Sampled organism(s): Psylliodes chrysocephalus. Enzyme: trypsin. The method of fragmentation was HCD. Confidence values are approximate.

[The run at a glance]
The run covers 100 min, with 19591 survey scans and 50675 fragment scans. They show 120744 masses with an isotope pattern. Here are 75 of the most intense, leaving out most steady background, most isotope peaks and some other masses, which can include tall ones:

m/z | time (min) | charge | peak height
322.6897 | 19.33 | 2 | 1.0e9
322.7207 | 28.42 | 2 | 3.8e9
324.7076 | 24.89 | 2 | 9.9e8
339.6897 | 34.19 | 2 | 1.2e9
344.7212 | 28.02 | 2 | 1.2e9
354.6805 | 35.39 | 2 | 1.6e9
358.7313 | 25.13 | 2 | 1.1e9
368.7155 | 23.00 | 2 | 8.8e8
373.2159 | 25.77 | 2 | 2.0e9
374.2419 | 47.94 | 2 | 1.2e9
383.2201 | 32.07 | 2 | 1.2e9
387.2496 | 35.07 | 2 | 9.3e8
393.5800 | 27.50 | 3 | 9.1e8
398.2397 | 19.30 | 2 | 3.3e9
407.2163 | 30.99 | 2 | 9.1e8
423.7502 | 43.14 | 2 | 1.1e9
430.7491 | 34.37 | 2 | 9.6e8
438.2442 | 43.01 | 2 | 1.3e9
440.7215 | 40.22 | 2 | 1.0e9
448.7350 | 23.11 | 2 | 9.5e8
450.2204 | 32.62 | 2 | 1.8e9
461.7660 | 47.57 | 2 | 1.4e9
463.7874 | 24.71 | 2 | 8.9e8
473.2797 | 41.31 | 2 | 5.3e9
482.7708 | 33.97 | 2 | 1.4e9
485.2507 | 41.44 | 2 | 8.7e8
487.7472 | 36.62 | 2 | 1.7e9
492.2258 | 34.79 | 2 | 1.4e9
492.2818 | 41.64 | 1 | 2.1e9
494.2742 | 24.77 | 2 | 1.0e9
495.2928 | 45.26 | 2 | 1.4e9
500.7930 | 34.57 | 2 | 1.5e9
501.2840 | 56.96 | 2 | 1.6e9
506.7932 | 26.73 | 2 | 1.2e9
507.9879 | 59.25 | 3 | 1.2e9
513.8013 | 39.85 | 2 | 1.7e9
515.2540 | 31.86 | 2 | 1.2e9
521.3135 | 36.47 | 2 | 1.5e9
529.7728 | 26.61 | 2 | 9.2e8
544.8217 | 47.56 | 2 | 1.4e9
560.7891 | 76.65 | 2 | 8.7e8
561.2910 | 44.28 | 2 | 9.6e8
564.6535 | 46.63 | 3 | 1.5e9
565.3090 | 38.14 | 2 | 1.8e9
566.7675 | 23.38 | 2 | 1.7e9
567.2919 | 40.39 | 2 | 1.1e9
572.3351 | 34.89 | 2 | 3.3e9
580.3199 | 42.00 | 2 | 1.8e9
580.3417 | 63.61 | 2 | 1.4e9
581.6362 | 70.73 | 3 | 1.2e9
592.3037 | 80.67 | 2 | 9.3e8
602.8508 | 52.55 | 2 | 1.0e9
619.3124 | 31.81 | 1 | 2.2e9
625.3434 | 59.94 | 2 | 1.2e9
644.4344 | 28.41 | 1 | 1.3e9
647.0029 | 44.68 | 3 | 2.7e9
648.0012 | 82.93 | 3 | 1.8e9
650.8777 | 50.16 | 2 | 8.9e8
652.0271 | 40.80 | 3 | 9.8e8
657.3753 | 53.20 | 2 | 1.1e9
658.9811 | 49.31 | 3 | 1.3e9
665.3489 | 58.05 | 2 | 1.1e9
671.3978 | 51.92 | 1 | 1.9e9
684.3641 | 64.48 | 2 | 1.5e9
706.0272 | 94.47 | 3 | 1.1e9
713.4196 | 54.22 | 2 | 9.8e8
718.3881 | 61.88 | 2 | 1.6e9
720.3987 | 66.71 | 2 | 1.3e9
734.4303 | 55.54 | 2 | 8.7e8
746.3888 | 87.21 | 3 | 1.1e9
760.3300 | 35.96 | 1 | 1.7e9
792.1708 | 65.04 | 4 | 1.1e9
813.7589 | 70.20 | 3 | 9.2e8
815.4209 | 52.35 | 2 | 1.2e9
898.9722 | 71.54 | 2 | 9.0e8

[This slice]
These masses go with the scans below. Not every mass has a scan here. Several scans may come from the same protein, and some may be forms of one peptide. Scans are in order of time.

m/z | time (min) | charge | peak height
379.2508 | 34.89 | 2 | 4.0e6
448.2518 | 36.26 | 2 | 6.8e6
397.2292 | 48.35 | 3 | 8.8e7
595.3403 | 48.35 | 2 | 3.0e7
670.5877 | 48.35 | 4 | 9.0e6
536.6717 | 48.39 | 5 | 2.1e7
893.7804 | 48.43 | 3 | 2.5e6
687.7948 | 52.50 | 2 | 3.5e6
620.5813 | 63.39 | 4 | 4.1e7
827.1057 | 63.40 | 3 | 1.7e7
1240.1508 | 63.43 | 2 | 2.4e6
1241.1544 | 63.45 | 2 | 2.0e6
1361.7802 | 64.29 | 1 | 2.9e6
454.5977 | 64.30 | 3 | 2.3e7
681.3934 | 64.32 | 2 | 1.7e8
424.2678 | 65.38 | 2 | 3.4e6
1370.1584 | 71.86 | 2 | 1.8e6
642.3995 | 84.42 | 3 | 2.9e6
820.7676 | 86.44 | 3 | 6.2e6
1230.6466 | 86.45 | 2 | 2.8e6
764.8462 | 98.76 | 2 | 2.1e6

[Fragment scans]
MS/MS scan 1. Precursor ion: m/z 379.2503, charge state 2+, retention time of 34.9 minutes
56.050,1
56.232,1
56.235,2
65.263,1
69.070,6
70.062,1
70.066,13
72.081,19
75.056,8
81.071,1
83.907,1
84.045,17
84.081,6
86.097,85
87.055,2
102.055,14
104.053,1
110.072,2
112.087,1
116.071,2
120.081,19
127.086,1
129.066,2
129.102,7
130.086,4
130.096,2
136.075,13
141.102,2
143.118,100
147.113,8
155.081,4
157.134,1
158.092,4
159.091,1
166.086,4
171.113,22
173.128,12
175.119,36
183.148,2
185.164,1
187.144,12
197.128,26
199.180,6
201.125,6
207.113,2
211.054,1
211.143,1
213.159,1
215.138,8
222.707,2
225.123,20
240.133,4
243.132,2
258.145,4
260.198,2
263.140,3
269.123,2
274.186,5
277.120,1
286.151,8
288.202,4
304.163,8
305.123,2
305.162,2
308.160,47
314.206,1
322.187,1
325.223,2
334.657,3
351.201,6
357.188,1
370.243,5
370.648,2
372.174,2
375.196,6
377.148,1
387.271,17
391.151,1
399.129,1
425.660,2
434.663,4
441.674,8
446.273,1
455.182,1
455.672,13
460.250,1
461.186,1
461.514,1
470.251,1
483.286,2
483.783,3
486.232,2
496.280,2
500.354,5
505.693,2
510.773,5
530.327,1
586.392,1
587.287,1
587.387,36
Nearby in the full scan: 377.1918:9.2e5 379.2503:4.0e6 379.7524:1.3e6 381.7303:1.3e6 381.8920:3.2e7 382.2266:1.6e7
Peptide call: GISLLVR
Confidence: probable, 90%
Close rivals: none found
Annotation:
a2 143.118
immonium L/I 86.097
y5 587.387
y1 175.119
b2 171.113
immonium V 72.081
y3 387.271
int IS-CO 173.128
int IS 201.125
y2 274.186
precursor-H2O++ 370.243
y4 500.354
b3-H2O 240.133
b3 258.145
y1-NH3 158.092
int LV-CO 185.164
immonium R-NH3 112.087
int LV 213.159
int ISL 314.206

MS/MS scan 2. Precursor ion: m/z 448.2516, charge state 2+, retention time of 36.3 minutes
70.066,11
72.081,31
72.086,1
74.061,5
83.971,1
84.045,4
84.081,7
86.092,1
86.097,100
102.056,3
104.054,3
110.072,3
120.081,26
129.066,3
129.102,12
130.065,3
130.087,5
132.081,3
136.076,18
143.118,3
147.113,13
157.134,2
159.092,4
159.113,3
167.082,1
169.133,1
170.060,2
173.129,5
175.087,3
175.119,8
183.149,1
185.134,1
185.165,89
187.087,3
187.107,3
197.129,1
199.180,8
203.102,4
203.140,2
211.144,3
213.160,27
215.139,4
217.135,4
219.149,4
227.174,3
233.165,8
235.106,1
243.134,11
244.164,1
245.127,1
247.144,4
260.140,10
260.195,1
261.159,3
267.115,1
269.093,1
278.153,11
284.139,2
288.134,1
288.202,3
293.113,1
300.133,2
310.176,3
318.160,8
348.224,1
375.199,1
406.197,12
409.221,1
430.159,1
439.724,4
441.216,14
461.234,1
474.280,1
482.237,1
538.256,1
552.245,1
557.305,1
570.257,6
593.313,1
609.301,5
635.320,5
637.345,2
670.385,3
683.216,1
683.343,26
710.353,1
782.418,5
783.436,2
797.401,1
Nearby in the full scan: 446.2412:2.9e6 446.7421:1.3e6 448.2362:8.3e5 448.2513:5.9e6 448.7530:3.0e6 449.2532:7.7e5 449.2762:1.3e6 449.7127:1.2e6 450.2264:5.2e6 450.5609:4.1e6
Peptide call: LVLEYMK
Confidence: confident, 99%
Close rivals: none found
Annotation:
immonium L/I 86.097
a2 185.165
immonium V 72.081
b2 213.160
y5 683.343
immonium Y 136.076
y3 441.216
y1 147.113
int LEY 406.197
y1-H2O 129.102
y2 278.153
int LE 243.134
immonium K-NH3 84.081
y4 570.257
y1-NH3 130.087
y6 782.418
int LE-CO 215.139
immonium E-H2O 84.045
immonium M 104.054
immonium E 102.056
y4-H2O 552.245
int EY 293.113

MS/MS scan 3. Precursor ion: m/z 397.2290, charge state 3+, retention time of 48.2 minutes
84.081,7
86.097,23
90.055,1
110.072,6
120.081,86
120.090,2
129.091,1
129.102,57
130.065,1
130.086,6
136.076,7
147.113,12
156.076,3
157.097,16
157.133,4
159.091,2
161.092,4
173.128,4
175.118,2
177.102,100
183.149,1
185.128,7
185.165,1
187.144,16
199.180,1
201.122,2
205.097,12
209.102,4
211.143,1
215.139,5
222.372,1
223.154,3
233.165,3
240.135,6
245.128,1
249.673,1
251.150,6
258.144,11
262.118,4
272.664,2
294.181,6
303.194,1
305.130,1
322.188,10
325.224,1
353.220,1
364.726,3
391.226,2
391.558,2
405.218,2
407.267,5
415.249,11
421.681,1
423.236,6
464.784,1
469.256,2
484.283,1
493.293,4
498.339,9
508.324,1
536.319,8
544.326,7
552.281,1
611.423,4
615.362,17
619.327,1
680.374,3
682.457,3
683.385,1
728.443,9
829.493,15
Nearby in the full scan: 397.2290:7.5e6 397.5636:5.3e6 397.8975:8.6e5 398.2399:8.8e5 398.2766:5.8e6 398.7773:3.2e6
Peptide call: GFGVTLAHIFK
Confidence: confident, 99%
Close rivals: none found
Annotation:
a2 177.102
immonium F 120.081
y1-H2O 129.102
immonium L/I 86.097
y5 615.362
int TL-CO 187.144
int GV 157.097
y7 829.493
b2 205.097
y1 147.113
y7++ 415.249
int GVT 258.144
int LAH 322.188
y6 728.443
int LA 185.128
immonium K-NH3 84.081
y4 544.326
immonium H 110.072
int HI 251.150
int TLAH 423.236
int GVT-H2O 240.135
y2 294.181
y1-NH3 130.086
y3 407.267
int TL 215.139
int LA-CO 157.133
y9++ 493.293
b3 262.118
int VT-CO 173.128
int AH 209.102
int HI-CO 223.154
y6++ 364.726
y4++ 272.664
precursor-NH3+++ 391.558
int AHIF 469.256
precursor-H2O+++ 391.226
int VT 201.122
y9-H2O++ 484.283
y8++ 464.784

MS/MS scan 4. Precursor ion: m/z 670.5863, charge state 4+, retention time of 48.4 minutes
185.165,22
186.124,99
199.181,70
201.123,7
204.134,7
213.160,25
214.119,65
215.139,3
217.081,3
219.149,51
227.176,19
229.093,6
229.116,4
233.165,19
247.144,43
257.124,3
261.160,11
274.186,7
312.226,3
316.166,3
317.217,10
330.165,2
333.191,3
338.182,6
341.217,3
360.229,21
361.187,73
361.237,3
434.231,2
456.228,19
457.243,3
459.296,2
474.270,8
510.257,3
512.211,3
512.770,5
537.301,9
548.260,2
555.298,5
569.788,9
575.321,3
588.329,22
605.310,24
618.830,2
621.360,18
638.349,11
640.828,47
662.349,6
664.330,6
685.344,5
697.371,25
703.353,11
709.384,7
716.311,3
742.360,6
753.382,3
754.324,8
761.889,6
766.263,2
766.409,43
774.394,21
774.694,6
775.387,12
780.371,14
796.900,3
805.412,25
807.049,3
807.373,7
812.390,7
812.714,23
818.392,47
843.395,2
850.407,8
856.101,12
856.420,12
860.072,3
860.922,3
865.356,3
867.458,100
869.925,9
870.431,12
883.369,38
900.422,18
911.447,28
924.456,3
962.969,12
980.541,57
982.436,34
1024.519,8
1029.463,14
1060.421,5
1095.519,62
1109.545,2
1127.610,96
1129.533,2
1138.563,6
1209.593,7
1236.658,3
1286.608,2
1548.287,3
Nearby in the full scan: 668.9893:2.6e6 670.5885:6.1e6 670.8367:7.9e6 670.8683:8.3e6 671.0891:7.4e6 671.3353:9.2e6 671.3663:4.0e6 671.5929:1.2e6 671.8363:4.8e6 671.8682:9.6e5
Peptide call: LLNNGDKWESEIAANIHADHLYR
Confidence: confident, 99%
Close rivals: none found
Annotation:
a2 199.181
y21+++ 818.392
y11++ 640.828
y7 911.447
y12++ 697.371
y14++ 805.412
y10++ 605.310
y4 588.329
y6 774.394
y7++ 456.228
b2 227.176
y20+++ 780.371
y15++ isotope 870.431
y16++ 962.969
y22+++ 856.101
y5 703.353
y15++ 869.925
y9++ 569.788
y8 1024.519
y10 1209.593
y9 1138.563
y19+++ 742.360
y2 338.182
y13++ 761.889
y5-H2O 685.344
y8++ 512.770
y14-NH3++ 796.900
y15-H2O++ 860.922
b8-NH3 924.456
b3 341.217
int AAN 257.124
y13-NH3++ 753.382
b11 1286.608
int SEI 330.165
Probably mixed in: FVLVEEDSFEK [z=2] - b2 247.144, b3 360.229, b4 459.296, y4 510.257, y6 754.324, y7 883.369, y8 982.436, y9 1095.519

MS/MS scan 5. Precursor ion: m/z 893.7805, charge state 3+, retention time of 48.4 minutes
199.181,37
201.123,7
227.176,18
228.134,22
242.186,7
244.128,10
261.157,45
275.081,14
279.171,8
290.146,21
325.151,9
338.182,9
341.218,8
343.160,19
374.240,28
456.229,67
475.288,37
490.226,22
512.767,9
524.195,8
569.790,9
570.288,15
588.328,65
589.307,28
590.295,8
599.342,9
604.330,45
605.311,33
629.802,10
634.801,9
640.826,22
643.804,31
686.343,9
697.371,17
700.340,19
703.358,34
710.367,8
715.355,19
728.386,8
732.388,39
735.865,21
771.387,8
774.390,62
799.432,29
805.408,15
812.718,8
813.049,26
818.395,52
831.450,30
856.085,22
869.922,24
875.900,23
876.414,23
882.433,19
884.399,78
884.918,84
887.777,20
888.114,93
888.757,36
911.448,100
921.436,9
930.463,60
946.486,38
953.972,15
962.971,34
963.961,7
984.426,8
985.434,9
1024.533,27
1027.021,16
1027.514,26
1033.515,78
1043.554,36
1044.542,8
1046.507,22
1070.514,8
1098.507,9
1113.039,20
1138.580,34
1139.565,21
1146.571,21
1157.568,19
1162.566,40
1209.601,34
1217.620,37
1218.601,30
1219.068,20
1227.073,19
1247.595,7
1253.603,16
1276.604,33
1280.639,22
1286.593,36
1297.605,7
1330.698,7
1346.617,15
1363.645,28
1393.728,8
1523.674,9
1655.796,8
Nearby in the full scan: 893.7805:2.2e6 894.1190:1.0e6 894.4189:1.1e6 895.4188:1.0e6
The same neutral mass as scan 4, in a different charge state and at about the same time. The peaks in common include that scan's y10++, y11++, y12++, y14++, y15++, y16++, y21+++ and y22+++.
Peptide call: LLNNGDKWESEIAANIHADHLYR
Confidence: confident, 99%
Close rivals: none found
Annotation:
y7 911.448
precursor-NH3+++ 888.114
y7++ 456.229
y4 588.328
y6 774.390
y21+++ 818.395
b21-H2O++ 1162.566
a2 199.181
b11 1286.593
y9 1138.580
y10 1209.601
y16++ 962.971
y5 703.358
y10++ 605.311
b11++ 643.804
y8 1024.533
y17++ isotope 1027.514
y15++ 869.922
y22+++ 856.085
y11++ 640.826
b19++ 1046.507
int LN 228.134
y11 1280.639
b10-H2O 1139.565
b13++ 735.865
precursor-H2O+++ 887.777
y19++ 1113.039
y21++ 1227.073
b12++ 700.340
b10 1157.568
b2 227.176
y12++ 697.371
y17++ 1027.021
y14++ 805.408
y16-H2O++ 953.972
b10-H2O++ 570.288
int DK 244.128
y9++ 569.790
y2 338.182
b11-H2O++ 634.801
y8++ 512.767
b9 1070.514
b14++ 771.387
y12 1393.728
b3 341.218
b15 1655.796
Probably mixed in: LKDLEEAMLNC(cam)SNESDVQETLNK [z=3] - b2 242.186, y2 261.157, y3 374.240, y4 475.288, b5 599.342, y5 604.330, b6 728.386, y6 732.388, b8 930.463, y8 946.486, y9 1033.515, y11 1276.604, y13 1523.674

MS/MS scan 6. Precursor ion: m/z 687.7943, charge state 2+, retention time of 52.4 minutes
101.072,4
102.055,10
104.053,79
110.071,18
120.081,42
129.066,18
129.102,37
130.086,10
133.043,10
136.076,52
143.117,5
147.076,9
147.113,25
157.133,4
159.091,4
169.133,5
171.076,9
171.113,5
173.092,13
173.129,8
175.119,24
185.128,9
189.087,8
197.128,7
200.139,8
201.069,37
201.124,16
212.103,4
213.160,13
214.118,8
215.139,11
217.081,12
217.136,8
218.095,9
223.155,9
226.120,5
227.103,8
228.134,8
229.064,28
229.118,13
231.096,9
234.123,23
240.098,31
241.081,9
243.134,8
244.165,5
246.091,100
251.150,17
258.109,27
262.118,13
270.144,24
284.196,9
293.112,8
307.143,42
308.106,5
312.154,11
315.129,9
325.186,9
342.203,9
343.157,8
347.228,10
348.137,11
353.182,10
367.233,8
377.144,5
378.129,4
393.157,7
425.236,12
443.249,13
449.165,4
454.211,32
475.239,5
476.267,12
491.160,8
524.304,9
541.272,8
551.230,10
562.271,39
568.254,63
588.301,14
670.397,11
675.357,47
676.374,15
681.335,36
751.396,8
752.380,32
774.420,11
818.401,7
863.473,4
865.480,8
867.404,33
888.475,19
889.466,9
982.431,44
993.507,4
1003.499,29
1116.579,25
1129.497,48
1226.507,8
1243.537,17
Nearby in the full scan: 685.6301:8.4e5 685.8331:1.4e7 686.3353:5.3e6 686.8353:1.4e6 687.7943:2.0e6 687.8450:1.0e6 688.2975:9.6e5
Peptide call: MNFDDAINFC(cam)K
Confidence: confident, 99%
Close rivals: none found
Annotation:
b2 246.091
immonium M 104.053
y4 568.254
y9 1129.497
y8 982.431
y2 307.143
immonium F 120.081
y1-H2O 129.102
y5 681.335
y7 867.404
y3 454.211
y6 752.380
b2-NH3 229.064
y1 147.113
y10 1243.537
y1-NH3 130.086
y4-NH3 551.230
immonium C(cam) 133.043
a2 218.095
b4-NH3 491.160
y10-NH3 1226.507
b3 393.157
int NFD 377.144
int FDDA 449.165
int FDD 378.129

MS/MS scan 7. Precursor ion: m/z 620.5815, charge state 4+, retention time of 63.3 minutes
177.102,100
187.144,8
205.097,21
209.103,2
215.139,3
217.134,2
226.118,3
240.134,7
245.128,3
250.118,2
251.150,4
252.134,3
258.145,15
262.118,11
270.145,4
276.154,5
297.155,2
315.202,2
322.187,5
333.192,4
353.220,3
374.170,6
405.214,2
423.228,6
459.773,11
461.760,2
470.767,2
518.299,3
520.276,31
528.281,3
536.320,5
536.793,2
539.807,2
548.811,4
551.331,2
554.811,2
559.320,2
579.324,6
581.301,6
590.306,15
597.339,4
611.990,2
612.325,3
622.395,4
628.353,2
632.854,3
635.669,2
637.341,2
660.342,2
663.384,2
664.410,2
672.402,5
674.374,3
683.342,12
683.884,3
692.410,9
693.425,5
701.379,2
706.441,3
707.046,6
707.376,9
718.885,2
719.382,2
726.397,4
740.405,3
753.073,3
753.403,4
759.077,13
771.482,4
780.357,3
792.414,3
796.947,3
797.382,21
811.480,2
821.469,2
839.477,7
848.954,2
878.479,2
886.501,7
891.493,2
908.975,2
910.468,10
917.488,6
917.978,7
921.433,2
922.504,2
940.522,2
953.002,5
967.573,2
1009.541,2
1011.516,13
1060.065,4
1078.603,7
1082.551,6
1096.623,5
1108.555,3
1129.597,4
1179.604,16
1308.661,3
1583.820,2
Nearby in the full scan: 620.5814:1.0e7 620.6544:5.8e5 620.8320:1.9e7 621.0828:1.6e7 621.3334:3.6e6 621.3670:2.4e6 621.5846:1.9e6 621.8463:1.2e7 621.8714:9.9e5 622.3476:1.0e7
Against scan 3, this peptide measures about 1289.63 Da heavier. Recurring here: that scan's b2 and b3. Shifted by that mass, divided by the ion's charge: that scan's y2 to 1583.820 (y13 here), y4++ to 917.488 (y15++ here), y6++ to 1009.541 (y17++ here), y7++ to 1060.065 (y18++ here).
Peptide call: GFGVTLAHIFKEPATINYPFEK
Confidence: confident, 99%
Close rivals: none found
Annotation:
a2 177.102
y4 520.276
b2 205.097
y6 797.382
y10 1179.604
y2-H2O 258.145
y10++ 590.306
y20+++ 759.077
y8 1011.516
y5 683.342
b3 262.118
y7 910.468
y18+++ isotope 707.376
int TL-CO 187.144
int PFE 374.170
y9 1082.551
y15++ 917.488
y3 423.228
y18+++ 707.046
y10-H2O++ 581.301
y16++ 953.002
int LAH 322.187
y2 276.154
y18++ 1060.065
int HI 251.150
y20-NH3++ 1129.597
int PAT 270.145
int PAT-H2O 252.134
y6-NH3 780.357
y15+++ isotope 612.325
int IFKE 518.299
int TL 215.139
y13++ 792.414
int PF 245.128
int AH 209.103
y16+++ 635.669
y3-H2O 405.214
int PF-CO 217.134
y14++ 848.954
y15+++ 611.990
y17++ 1009.541
y15-NH3++ 908.975
y13 1583.820

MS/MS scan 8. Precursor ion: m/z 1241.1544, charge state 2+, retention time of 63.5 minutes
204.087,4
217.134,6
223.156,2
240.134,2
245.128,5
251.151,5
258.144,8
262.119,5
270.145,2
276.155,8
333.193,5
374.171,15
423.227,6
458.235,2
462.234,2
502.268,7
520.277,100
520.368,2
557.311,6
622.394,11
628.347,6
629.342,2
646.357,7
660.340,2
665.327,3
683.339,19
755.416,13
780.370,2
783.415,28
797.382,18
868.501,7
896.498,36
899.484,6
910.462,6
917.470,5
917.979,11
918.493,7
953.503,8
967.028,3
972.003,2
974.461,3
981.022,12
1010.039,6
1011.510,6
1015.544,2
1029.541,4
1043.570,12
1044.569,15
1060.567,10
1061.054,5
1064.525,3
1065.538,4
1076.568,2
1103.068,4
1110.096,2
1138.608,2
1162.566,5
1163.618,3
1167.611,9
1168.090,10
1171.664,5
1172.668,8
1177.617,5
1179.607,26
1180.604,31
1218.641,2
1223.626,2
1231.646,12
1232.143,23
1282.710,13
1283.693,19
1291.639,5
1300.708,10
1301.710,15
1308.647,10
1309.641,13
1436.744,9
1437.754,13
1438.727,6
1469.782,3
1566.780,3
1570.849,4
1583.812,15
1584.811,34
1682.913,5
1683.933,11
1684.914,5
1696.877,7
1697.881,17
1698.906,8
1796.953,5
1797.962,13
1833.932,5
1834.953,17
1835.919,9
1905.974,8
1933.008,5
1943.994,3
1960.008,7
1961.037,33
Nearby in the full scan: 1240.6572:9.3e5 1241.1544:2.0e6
Peptide call: GFGVTLAHIFKEPATIN(deam)YPFEK isolated at M+1
Confidence: probable, 85%
Close rivals: GFGVTLAHIFKEPATINYPFEK isolated at M+2 (unlikely, 5%)
The 1 Da shift has two readings: isotope or deamidation.
Annotation for the leading candidate:
y4 520.277
b9 896.498
y13 1584.811
b18 1961.037
y10 1180.604
b8 783.415
precursor-NH3++ 1232.143
b12-NH3 1283.693
y5 683.339
y15 1834.953
y14 1697.881
b12 isotope 1301.710
int PFE 374.171
b10 isotope 1044.569
y11 1309.641
b17 1797.962
y12 1437.754
b12-H2O 1282.710
precursor-H2O++ 1231.646
b10 1043.570
b18++ 981.022
y15++ 917.979
b12 1300.708
y18++ 1060.567
b21++ 1167.611
y2 276.155
b11 isotope 1172.668
y16 1905.974
y16++ 953.503
y2-H2O 258.144
b7 646.357
y4-H2O 502.268
b7-H2O 628.347
b6-H2O 557.311
y3 423.227
int PF-CO 217.134
b17++ 899.484
y17++ 1010.039
b11 1171.664
b3 262.119
b16 1682.913
int PF 245.128
y11-H2O 1291.639
y10-H2O 1162.566
int HI 251.151
y9-H2O 1065.538
b20++ 1103.068
b19++ 1029.541
b18-NH3 1943.994
y5-H2O 665.327
y13-H2O 1566.780
y6-H2O 780.370
int HI-CO 223.156
b5 462.234
y19++ 1110.096
int PAT 270.145
b18-H2O++ 972.003
y20++ 1138.608

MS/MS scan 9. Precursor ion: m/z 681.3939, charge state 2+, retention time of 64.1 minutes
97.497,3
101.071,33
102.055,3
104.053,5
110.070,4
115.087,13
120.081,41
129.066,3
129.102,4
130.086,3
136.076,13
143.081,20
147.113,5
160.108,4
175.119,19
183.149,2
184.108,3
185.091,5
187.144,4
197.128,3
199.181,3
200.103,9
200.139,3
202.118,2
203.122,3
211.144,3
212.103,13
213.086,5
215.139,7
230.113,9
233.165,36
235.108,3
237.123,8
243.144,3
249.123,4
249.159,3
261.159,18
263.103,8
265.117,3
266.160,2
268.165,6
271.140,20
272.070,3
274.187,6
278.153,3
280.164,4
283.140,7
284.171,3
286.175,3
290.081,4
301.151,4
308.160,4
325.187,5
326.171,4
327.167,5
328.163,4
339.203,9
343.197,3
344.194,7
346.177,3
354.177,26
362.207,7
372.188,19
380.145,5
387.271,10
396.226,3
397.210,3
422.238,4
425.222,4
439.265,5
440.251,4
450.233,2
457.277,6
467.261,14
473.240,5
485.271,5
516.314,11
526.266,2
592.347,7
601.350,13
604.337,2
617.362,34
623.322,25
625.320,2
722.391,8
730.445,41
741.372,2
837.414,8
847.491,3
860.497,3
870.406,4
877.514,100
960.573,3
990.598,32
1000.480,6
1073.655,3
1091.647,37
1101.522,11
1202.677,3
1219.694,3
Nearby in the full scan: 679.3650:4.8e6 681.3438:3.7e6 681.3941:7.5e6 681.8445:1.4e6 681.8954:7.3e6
Peptide call: AAQTLFLTELVR
Confidence: confident, 99%
Close rivals: none found
Annotation:
y7 877.514
immonium F 120.081
y6 730.445
y9 1091.647
int LF-CO 233.165
y5 617.362
immonium Q 101.071
y8 990.598
b4-H2O 354.177
b2 143.081
b3 271.140
y1 175.119
b4 372.188
int LF 261.159
b5-H2O 467.261
y10-H2O++ 601.350
a2 115.087
int QT-H2O 212.103
y4 516.314
y3 387.271
int QT 230.113
int AQ 200.103
int TL 215.139
int TLF 362.207
a4 344.194
int AQT-H2O 283.140
a5 457.277
y2 274.187
y7++ 439.265
b5 485.271
int QTL-H2O 325.187
int AQT 301.151
int TL-CO 187.144
int TL-H2O 197.128
y10 1219.694
y10-NH3 1202.677
a3 243.144
int QTL 343.197
immonium E 102.055
int QT-CO 202.118

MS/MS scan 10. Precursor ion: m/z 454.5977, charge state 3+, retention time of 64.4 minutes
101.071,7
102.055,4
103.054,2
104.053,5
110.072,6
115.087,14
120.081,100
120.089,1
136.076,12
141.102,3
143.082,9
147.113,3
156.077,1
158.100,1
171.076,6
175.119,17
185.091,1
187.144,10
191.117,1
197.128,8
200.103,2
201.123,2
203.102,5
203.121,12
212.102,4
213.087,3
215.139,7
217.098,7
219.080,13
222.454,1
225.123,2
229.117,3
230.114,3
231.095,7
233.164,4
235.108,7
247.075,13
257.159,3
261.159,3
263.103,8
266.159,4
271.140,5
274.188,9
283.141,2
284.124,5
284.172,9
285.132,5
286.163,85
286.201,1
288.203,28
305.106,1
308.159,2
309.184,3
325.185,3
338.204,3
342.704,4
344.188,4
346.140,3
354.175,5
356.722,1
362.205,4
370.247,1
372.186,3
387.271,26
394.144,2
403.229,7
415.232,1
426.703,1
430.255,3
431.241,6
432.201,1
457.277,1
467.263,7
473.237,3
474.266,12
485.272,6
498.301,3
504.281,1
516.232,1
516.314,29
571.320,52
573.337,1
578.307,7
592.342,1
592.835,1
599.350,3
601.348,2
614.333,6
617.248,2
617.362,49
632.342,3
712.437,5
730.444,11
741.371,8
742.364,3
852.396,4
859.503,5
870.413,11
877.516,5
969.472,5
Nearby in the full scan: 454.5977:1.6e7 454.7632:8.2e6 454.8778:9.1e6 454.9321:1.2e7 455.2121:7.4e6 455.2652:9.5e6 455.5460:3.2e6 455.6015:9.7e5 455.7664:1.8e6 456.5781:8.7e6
The same neutral mass as scan 9, in a different charge state and at about the same time. Recurring here: that scan's b5, y1, y2, y3, y4, y5, y6 and y7.
Peptide call: AAQTLFLTELVR
Confidence: confident, 99%
Close rivals: none found
Annotation:
immonium F 120.081
y5 617.362
y4 516.314
y3 387.271
y1 175.119
a2 115.087
y6 730.444
int TL-CO 187.144
b2 143.082
y2 274.188
int TL-H2O 197.128
immonium Q 101.071
b5-H2O 467.263
int TL 215.139
b5 485.272
b6-H2O 614.333
y6-H2O 712.437
y7-H2O 859.503
y7 877.516
b3 271.140
b4-H2O 354.175
immonium E 102.055
int LF-CO 233.164
int QT-H2O 212.102
int TLF 362.205
b4 372.186
b6 632.342
int QT 230.114
y7-H2O++ 430.255
y5++ 309.184
y2-NH3 257.159
y5-H2O 599.350
int LF 261.159
y4-H2O 498.301
y10-H2O++ 601.348
int AQ 200.103
y6-H2O++ 356.722
a5 457.277
y3-NH3 370.247

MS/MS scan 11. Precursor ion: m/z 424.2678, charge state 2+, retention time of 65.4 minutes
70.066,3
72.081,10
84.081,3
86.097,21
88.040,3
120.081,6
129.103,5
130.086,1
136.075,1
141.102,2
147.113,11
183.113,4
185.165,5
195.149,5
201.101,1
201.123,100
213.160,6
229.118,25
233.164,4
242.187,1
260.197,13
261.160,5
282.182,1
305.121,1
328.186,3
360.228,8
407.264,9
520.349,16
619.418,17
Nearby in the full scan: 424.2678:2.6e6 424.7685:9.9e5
Peptide call: DLVLFLK
Confidence: confident, 99%
Close rivals: none found
Annotation:
a2 201.123
b2 229.118
immonium L/I 86.097
y5 619.418
y4 520.349
y2 260.197
y1 147.113
immonium V 72.081
y3 407.264
int VLF 360.228
int LV 213.160
immonium F 120.081
int LV-CO 185.165
int LF 261.160
y1-H2O 129.103
int LF-CO 233.164
b3 328.186
immonium K-NH3 84.081
a1 88.040
y1-NH3 130.086
y2-H2O 242.187

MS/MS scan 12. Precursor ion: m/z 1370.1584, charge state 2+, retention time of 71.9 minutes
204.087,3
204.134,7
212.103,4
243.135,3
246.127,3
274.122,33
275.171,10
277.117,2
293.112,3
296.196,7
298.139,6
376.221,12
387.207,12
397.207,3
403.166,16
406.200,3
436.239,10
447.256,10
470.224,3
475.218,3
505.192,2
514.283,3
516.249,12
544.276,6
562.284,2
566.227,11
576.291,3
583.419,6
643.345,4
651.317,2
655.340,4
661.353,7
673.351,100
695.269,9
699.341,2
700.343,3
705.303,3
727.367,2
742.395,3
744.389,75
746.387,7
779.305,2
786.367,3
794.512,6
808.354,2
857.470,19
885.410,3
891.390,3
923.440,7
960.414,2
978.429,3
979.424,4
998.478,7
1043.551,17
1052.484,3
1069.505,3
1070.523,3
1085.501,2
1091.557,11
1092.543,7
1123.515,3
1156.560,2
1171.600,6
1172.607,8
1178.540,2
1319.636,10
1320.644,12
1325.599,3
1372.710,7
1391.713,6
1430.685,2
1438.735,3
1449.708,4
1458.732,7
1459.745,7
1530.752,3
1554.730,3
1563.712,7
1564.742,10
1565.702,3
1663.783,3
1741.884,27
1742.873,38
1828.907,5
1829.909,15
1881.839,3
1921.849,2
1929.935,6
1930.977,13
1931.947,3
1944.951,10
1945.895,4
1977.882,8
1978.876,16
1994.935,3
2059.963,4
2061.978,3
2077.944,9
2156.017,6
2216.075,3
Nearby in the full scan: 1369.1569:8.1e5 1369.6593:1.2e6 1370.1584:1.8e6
Peptide call: IC(cam)IEYETSPDASSLQ(deam)WIAPEATAGK isolated at M+1
Confidence: likely, 70%
Close rivals: IC(cam)IEYETSPDASSLQWIAPEATAGK isolated at M+2 (unlikely, 20%)
The 1 Da shift has two readings: isotope or deamidation.
Annotation for the leading candidate:
y7 673.351
y8 744.389
y17 1742.873
b2 274.122
y9 857.470
y10 1043.551
int C(cam)IE 403.166
b17-NH3 isotope 1978.876
y18 1829.909
b3 387.207
y4 376.221
b4 516.249
int C(cam)IEY 566.227
y3 275.171
y5 447.256
y11 1172.607
b17-NH3 1977.882
y14 1459.745
y2 204.134
y13 1372.710
int APE 298.139
y7-H2O 655.340
y20 2059.963
y12++ 643.345
int PEATA 470.224
b8-H2O 978.429
int IEY 406.200
b17 1994.935
int IE 243.135
int EY 293.112
a2 246.127
b16 1881.839
b7-H2O 891.390
y6 576.291
b6 808.354
y8-NH3 727.367

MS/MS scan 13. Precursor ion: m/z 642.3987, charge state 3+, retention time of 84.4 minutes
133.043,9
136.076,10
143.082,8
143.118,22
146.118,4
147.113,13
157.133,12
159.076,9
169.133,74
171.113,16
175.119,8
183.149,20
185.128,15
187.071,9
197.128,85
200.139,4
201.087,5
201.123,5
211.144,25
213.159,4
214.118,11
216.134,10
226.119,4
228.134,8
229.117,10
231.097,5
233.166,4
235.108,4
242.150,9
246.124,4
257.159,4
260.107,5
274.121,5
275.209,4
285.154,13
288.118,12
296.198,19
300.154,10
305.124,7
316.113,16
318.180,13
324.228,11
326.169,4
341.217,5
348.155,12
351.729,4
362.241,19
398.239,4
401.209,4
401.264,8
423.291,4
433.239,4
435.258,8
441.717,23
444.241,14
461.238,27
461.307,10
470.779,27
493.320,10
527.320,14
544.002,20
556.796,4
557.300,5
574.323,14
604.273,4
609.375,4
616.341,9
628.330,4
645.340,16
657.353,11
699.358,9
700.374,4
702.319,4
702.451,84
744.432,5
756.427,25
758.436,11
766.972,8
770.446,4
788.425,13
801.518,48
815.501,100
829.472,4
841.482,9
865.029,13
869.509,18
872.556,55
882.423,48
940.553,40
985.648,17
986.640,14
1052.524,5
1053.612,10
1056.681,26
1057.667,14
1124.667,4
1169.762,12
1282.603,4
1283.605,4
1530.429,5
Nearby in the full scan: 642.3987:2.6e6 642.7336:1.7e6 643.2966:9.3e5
Peptide call: VPVPSYLIALAVGALVSKK
Confidence: confident, 98%
Close rivals: none found
Annotation:
y16++ 815.501
b2 197.128
y7 702.451
a2 169.133
y9 872.556
y8 801.518
b9 940.553
int PSYL 461.238
y11 1056.681
b7 756.427
int AV-CO 143.118
y16+++ 544.002
y3 362.241
b3 296.198
b8 869.509
y10 985.648
int AV 171.113
int IA 185.128
int PSYLI 574.323
y1 147.113
y17++ 865.029
y12 1169.762
int IA-CO 157.133
int PSY 348.155
y4 461.307
y10++ 493.320
int SK 216.134
immonium Y 136.076
int GAL 242.150
y8++ 401.264
y15++ 766.972
int AVG 228.134
int LAVG 341.217
b11 1124.667
y18+++ 609.375
y7++ 351.729
int LV 213.159
y2 275.209

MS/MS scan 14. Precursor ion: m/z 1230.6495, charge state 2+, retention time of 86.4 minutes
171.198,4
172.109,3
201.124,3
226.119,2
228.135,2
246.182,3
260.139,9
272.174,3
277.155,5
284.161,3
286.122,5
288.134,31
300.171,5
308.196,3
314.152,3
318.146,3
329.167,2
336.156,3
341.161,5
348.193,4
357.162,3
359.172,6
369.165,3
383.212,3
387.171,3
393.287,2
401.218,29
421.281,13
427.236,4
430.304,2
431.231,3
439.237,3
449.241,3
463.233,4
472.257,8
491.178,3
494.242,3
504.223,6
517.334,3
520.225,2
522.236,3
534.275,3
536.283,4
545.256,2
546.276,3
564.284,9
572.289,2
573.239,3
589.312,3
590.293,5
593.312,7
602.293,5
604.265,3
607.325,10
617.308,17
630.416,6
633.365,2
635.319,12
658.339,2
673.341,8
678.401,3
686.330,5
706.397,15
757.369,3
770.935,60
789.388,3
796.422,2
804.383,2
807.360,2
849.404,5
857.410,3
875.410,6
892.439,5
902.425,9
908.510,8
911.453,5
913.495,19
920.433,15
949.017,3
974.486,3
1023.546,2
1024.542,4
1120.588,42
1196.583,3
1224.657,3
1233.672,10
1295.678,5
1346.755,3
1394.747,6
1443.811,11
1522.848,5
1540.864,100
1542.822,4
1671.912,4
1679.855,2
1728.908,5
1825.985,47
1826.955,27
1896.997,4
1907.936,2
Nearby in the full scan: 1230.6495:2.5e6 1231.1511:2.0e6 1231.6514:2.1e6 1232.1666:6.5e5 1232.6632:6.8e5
Peptide call: TWLYAPGMPPIIPDYDISLAVK
Confidence: confident, 99%
Close rivals: none found
Annotation:
y14 1540.864
y14++ 770.935
y17 1825.985
y10 1120.588
b2 288.134
b3 401.218
y17++ 913.495
b5-H2O 617.308
b8 920.433
int PPII 421.281
b5 635.319
y13 1443.811
y11 1233.672
a5 607.325
a2 260.139
b4 564.284
b8-H2O 902.425
y8 908.510
int PGMPPI 593.312
y6 630.416
int PGM 286.122
y14-H2O 1522.848
a8 892.439
int LY 277.155
int WL 300.171
y16 1728.908
a4 536.283
int WLY 463.233
y18 1896.997
int LYA 348.193
y15 1671.912
int PPI 308.196
y18++ 949.017
int PDYD 491.178
y12 1346.755
b7 789.388
b4-H2O 546.276
int WL-CO 272.174
y5 517.334
int MPPI 439.237
int WLYA 534.275
y2 246.182
int PDYDI 604.265
b3-H2O 383.212
int APGM 357.162
int IS 201.124
int PPIIPD 633.365
y9 1023.546
y4 430.304
int APG 226.119

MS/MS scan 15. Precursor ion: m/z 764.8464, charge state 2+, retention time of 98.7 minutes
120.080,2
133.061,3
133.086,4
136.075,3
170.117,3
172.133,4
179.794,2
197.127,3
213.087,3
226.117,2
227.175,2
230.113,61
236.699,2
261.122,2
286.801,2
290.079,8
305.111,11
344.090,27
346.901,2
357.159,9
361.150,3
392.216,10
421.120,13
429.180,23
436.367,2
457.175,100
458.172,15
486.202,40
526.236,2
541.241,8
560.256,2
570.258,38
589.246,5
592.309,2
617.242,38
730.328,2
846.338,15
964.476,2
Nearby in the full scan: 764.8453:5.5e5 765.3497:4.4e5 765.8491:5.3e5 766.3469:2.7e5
Peptide call: C(pyrocam)AELLIPVC(cam)EMPN
Confidence: likely, 70%
Close rivals: none found
Annotation:
b4 457.175
y2 230.113
int PVC(cam)E 486.202
b5 570.258
int PVC(cam)EM 617.242
b3 344.090
a4 429.180
int C(cam)EM 421.120
int PVC(cam) 357.159
int C(cam)E 290.079
int PV 197.127
y2-NH3 213.087
y3 361.150
y1 133.061
int LL 227.175

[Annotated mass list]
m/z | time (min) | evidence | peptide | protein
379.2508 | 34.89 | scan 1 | GISLLVR | Serine/threonine-protein phosphatase 4 regulatory subunit 3 (A0A9P0D3S6)
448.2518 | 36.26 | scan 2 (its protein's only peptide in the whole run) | LVLEYMK | COP9 signalosome complex subunit 6 (A0A9P0CQU5) (rests on one peptide)
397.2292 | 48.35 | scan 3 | GFGVTLAHIFK | 4Fe-4S ferredoxin-type domain-containing protein (A0A9P0DAB7)
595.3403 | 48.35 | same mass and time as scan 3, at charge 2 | GFGVTLAHIFK | 4Fe-4S ferredoxin-type domain-containing protein (A0A9P0DAB7)
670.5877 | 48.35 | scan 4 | LLNNGDKWESEIAANIHADHLYR | 4Fe-4S ferredoxin-type domain-containing protein (A0A9P0DAB7)
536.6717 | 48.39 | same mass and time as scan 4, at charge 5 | LLNNGDKWESEIAANIHADHLYR | 4Fe-4S ferredoxin-type domain-containing protein (A0A9P0DAB7)
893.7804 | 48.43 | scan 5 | LLNNGDKWESEIAANIHADHLYR | 4Fe-4S ferredoxin-type domain-containing protein (A0A9P0DAB7)
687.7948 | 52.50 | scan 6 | MNFDDAINFC(cam)K | C-type lectin domain-containing protein (A0A9P0GIU7)
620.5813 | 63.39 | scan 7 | GFGVTLAHIFKEPATINYPFEK | 4Fe-4S ferredoxin-type domain-containing protein (A0A9P0DAB7)
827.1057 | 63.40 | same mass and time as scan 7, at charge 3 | GFGVTLAHIFKEPATINYPFEK | 4Fe-4S ferredoxin-type domain-containing protein (A0A9P0DAB7)
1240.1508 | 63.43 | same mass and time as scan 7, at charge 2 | GFGVTLAHIFKEPATINYPFEK | 4Fe-4S ferredoxin-type domain-containing protein (A0A9P0DAB7)
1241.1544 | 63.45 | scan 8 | GFGVTLAHIFKEPATIN(deam)YPFEK isolated at M+1 | 4Fe-4S ferredoxin-type domain-containing protein (A0A9P0DAB7)
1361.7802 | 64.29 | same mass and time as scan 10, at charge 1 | AAQTLFLTELVR | 4Fe-4S ferredoxin-type domain-containing protein (A0A9P0DAB7)
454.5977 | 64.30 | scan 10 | AAQTLFLTELVR | 4Fe-4S ferredoxin-type domain-containing protein (A0A9P0DAB7)
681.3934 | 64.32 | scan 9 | AAQTLFLTELVR | 4Fe-4S ferredoxin-type domain-containing protein (A0A9P0DAB7)
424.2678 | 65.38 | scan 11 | DLVLFLK | Serine/threonine-protein phosphatase 4 regulatory subunit 3 (A0A9P0D3S6)
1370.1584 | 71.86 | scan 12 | IC(cam)IEYETSPDASSLQ(deam)WIAPEATAGK isolated at M+1 (uncertain) | Peptidase M1 leukotriene A4 hydrolase/aminopeptidase C-terminal domain-containing protein (A0A9P0GG77)
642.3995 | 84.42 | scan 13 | VPVPSYLIALAVGALVSKK | Peptidase M1 leukotriene A4 hydrolase/aminopeptidase C-terminal domain-containing protein (A0A9P0GG77)
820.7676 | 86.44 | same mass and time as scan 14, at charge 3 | TWLYAPGMPPIIPDYDISLAVK | Peptidase M1 leukotriene A4 hydrolase/aminopeptidase C-terminal domain-containing protein (A0A9P0GG77)
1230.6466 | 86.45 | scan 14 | TWLYAPGMPPIIPDYDISLAVK | Peptidase M1 leukotriene A4 hydrolase/aminopeptidase C-terminal domain-containing protein (A0A9P0GG77)
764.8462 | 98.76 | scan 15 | C(pyrocam)AELLIPVC(cam)EMPN (uncertain) | C-type lectin domain-containing protein (A0A9P0GIU7), if the peptide is right

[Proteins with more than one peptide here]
- Scans 1 and 11: 2 peptides of Serine/threonine-protein phosphatase 4 regulatory subunit 3 (PSYICH_LOCUS11204, A0A9P0D3S6). These scans cover residues 37-43 and 332-338 of its 815 residues.
- Scans 3, 4, 5, 7, 8, 9 and 10: 4 peptides of 4Fe-4S ferredoxin-type domain-containing protein (PSYICH_LOCUS15311, A0A9P0DAB7). These scans cover residues 58-91 and 191-213 of its 213 residues.
- Scans 12, 13 and 14: 3 peptides of Peptidase M1 leukotriene A4 hydrolase/aminopeptidase C-terminal domain-containing protein (PSYICH_LOCUS8474, A0A9P0GG77). These scans cover residues 135-159, 225-243 and 475-496 of its 640 residues.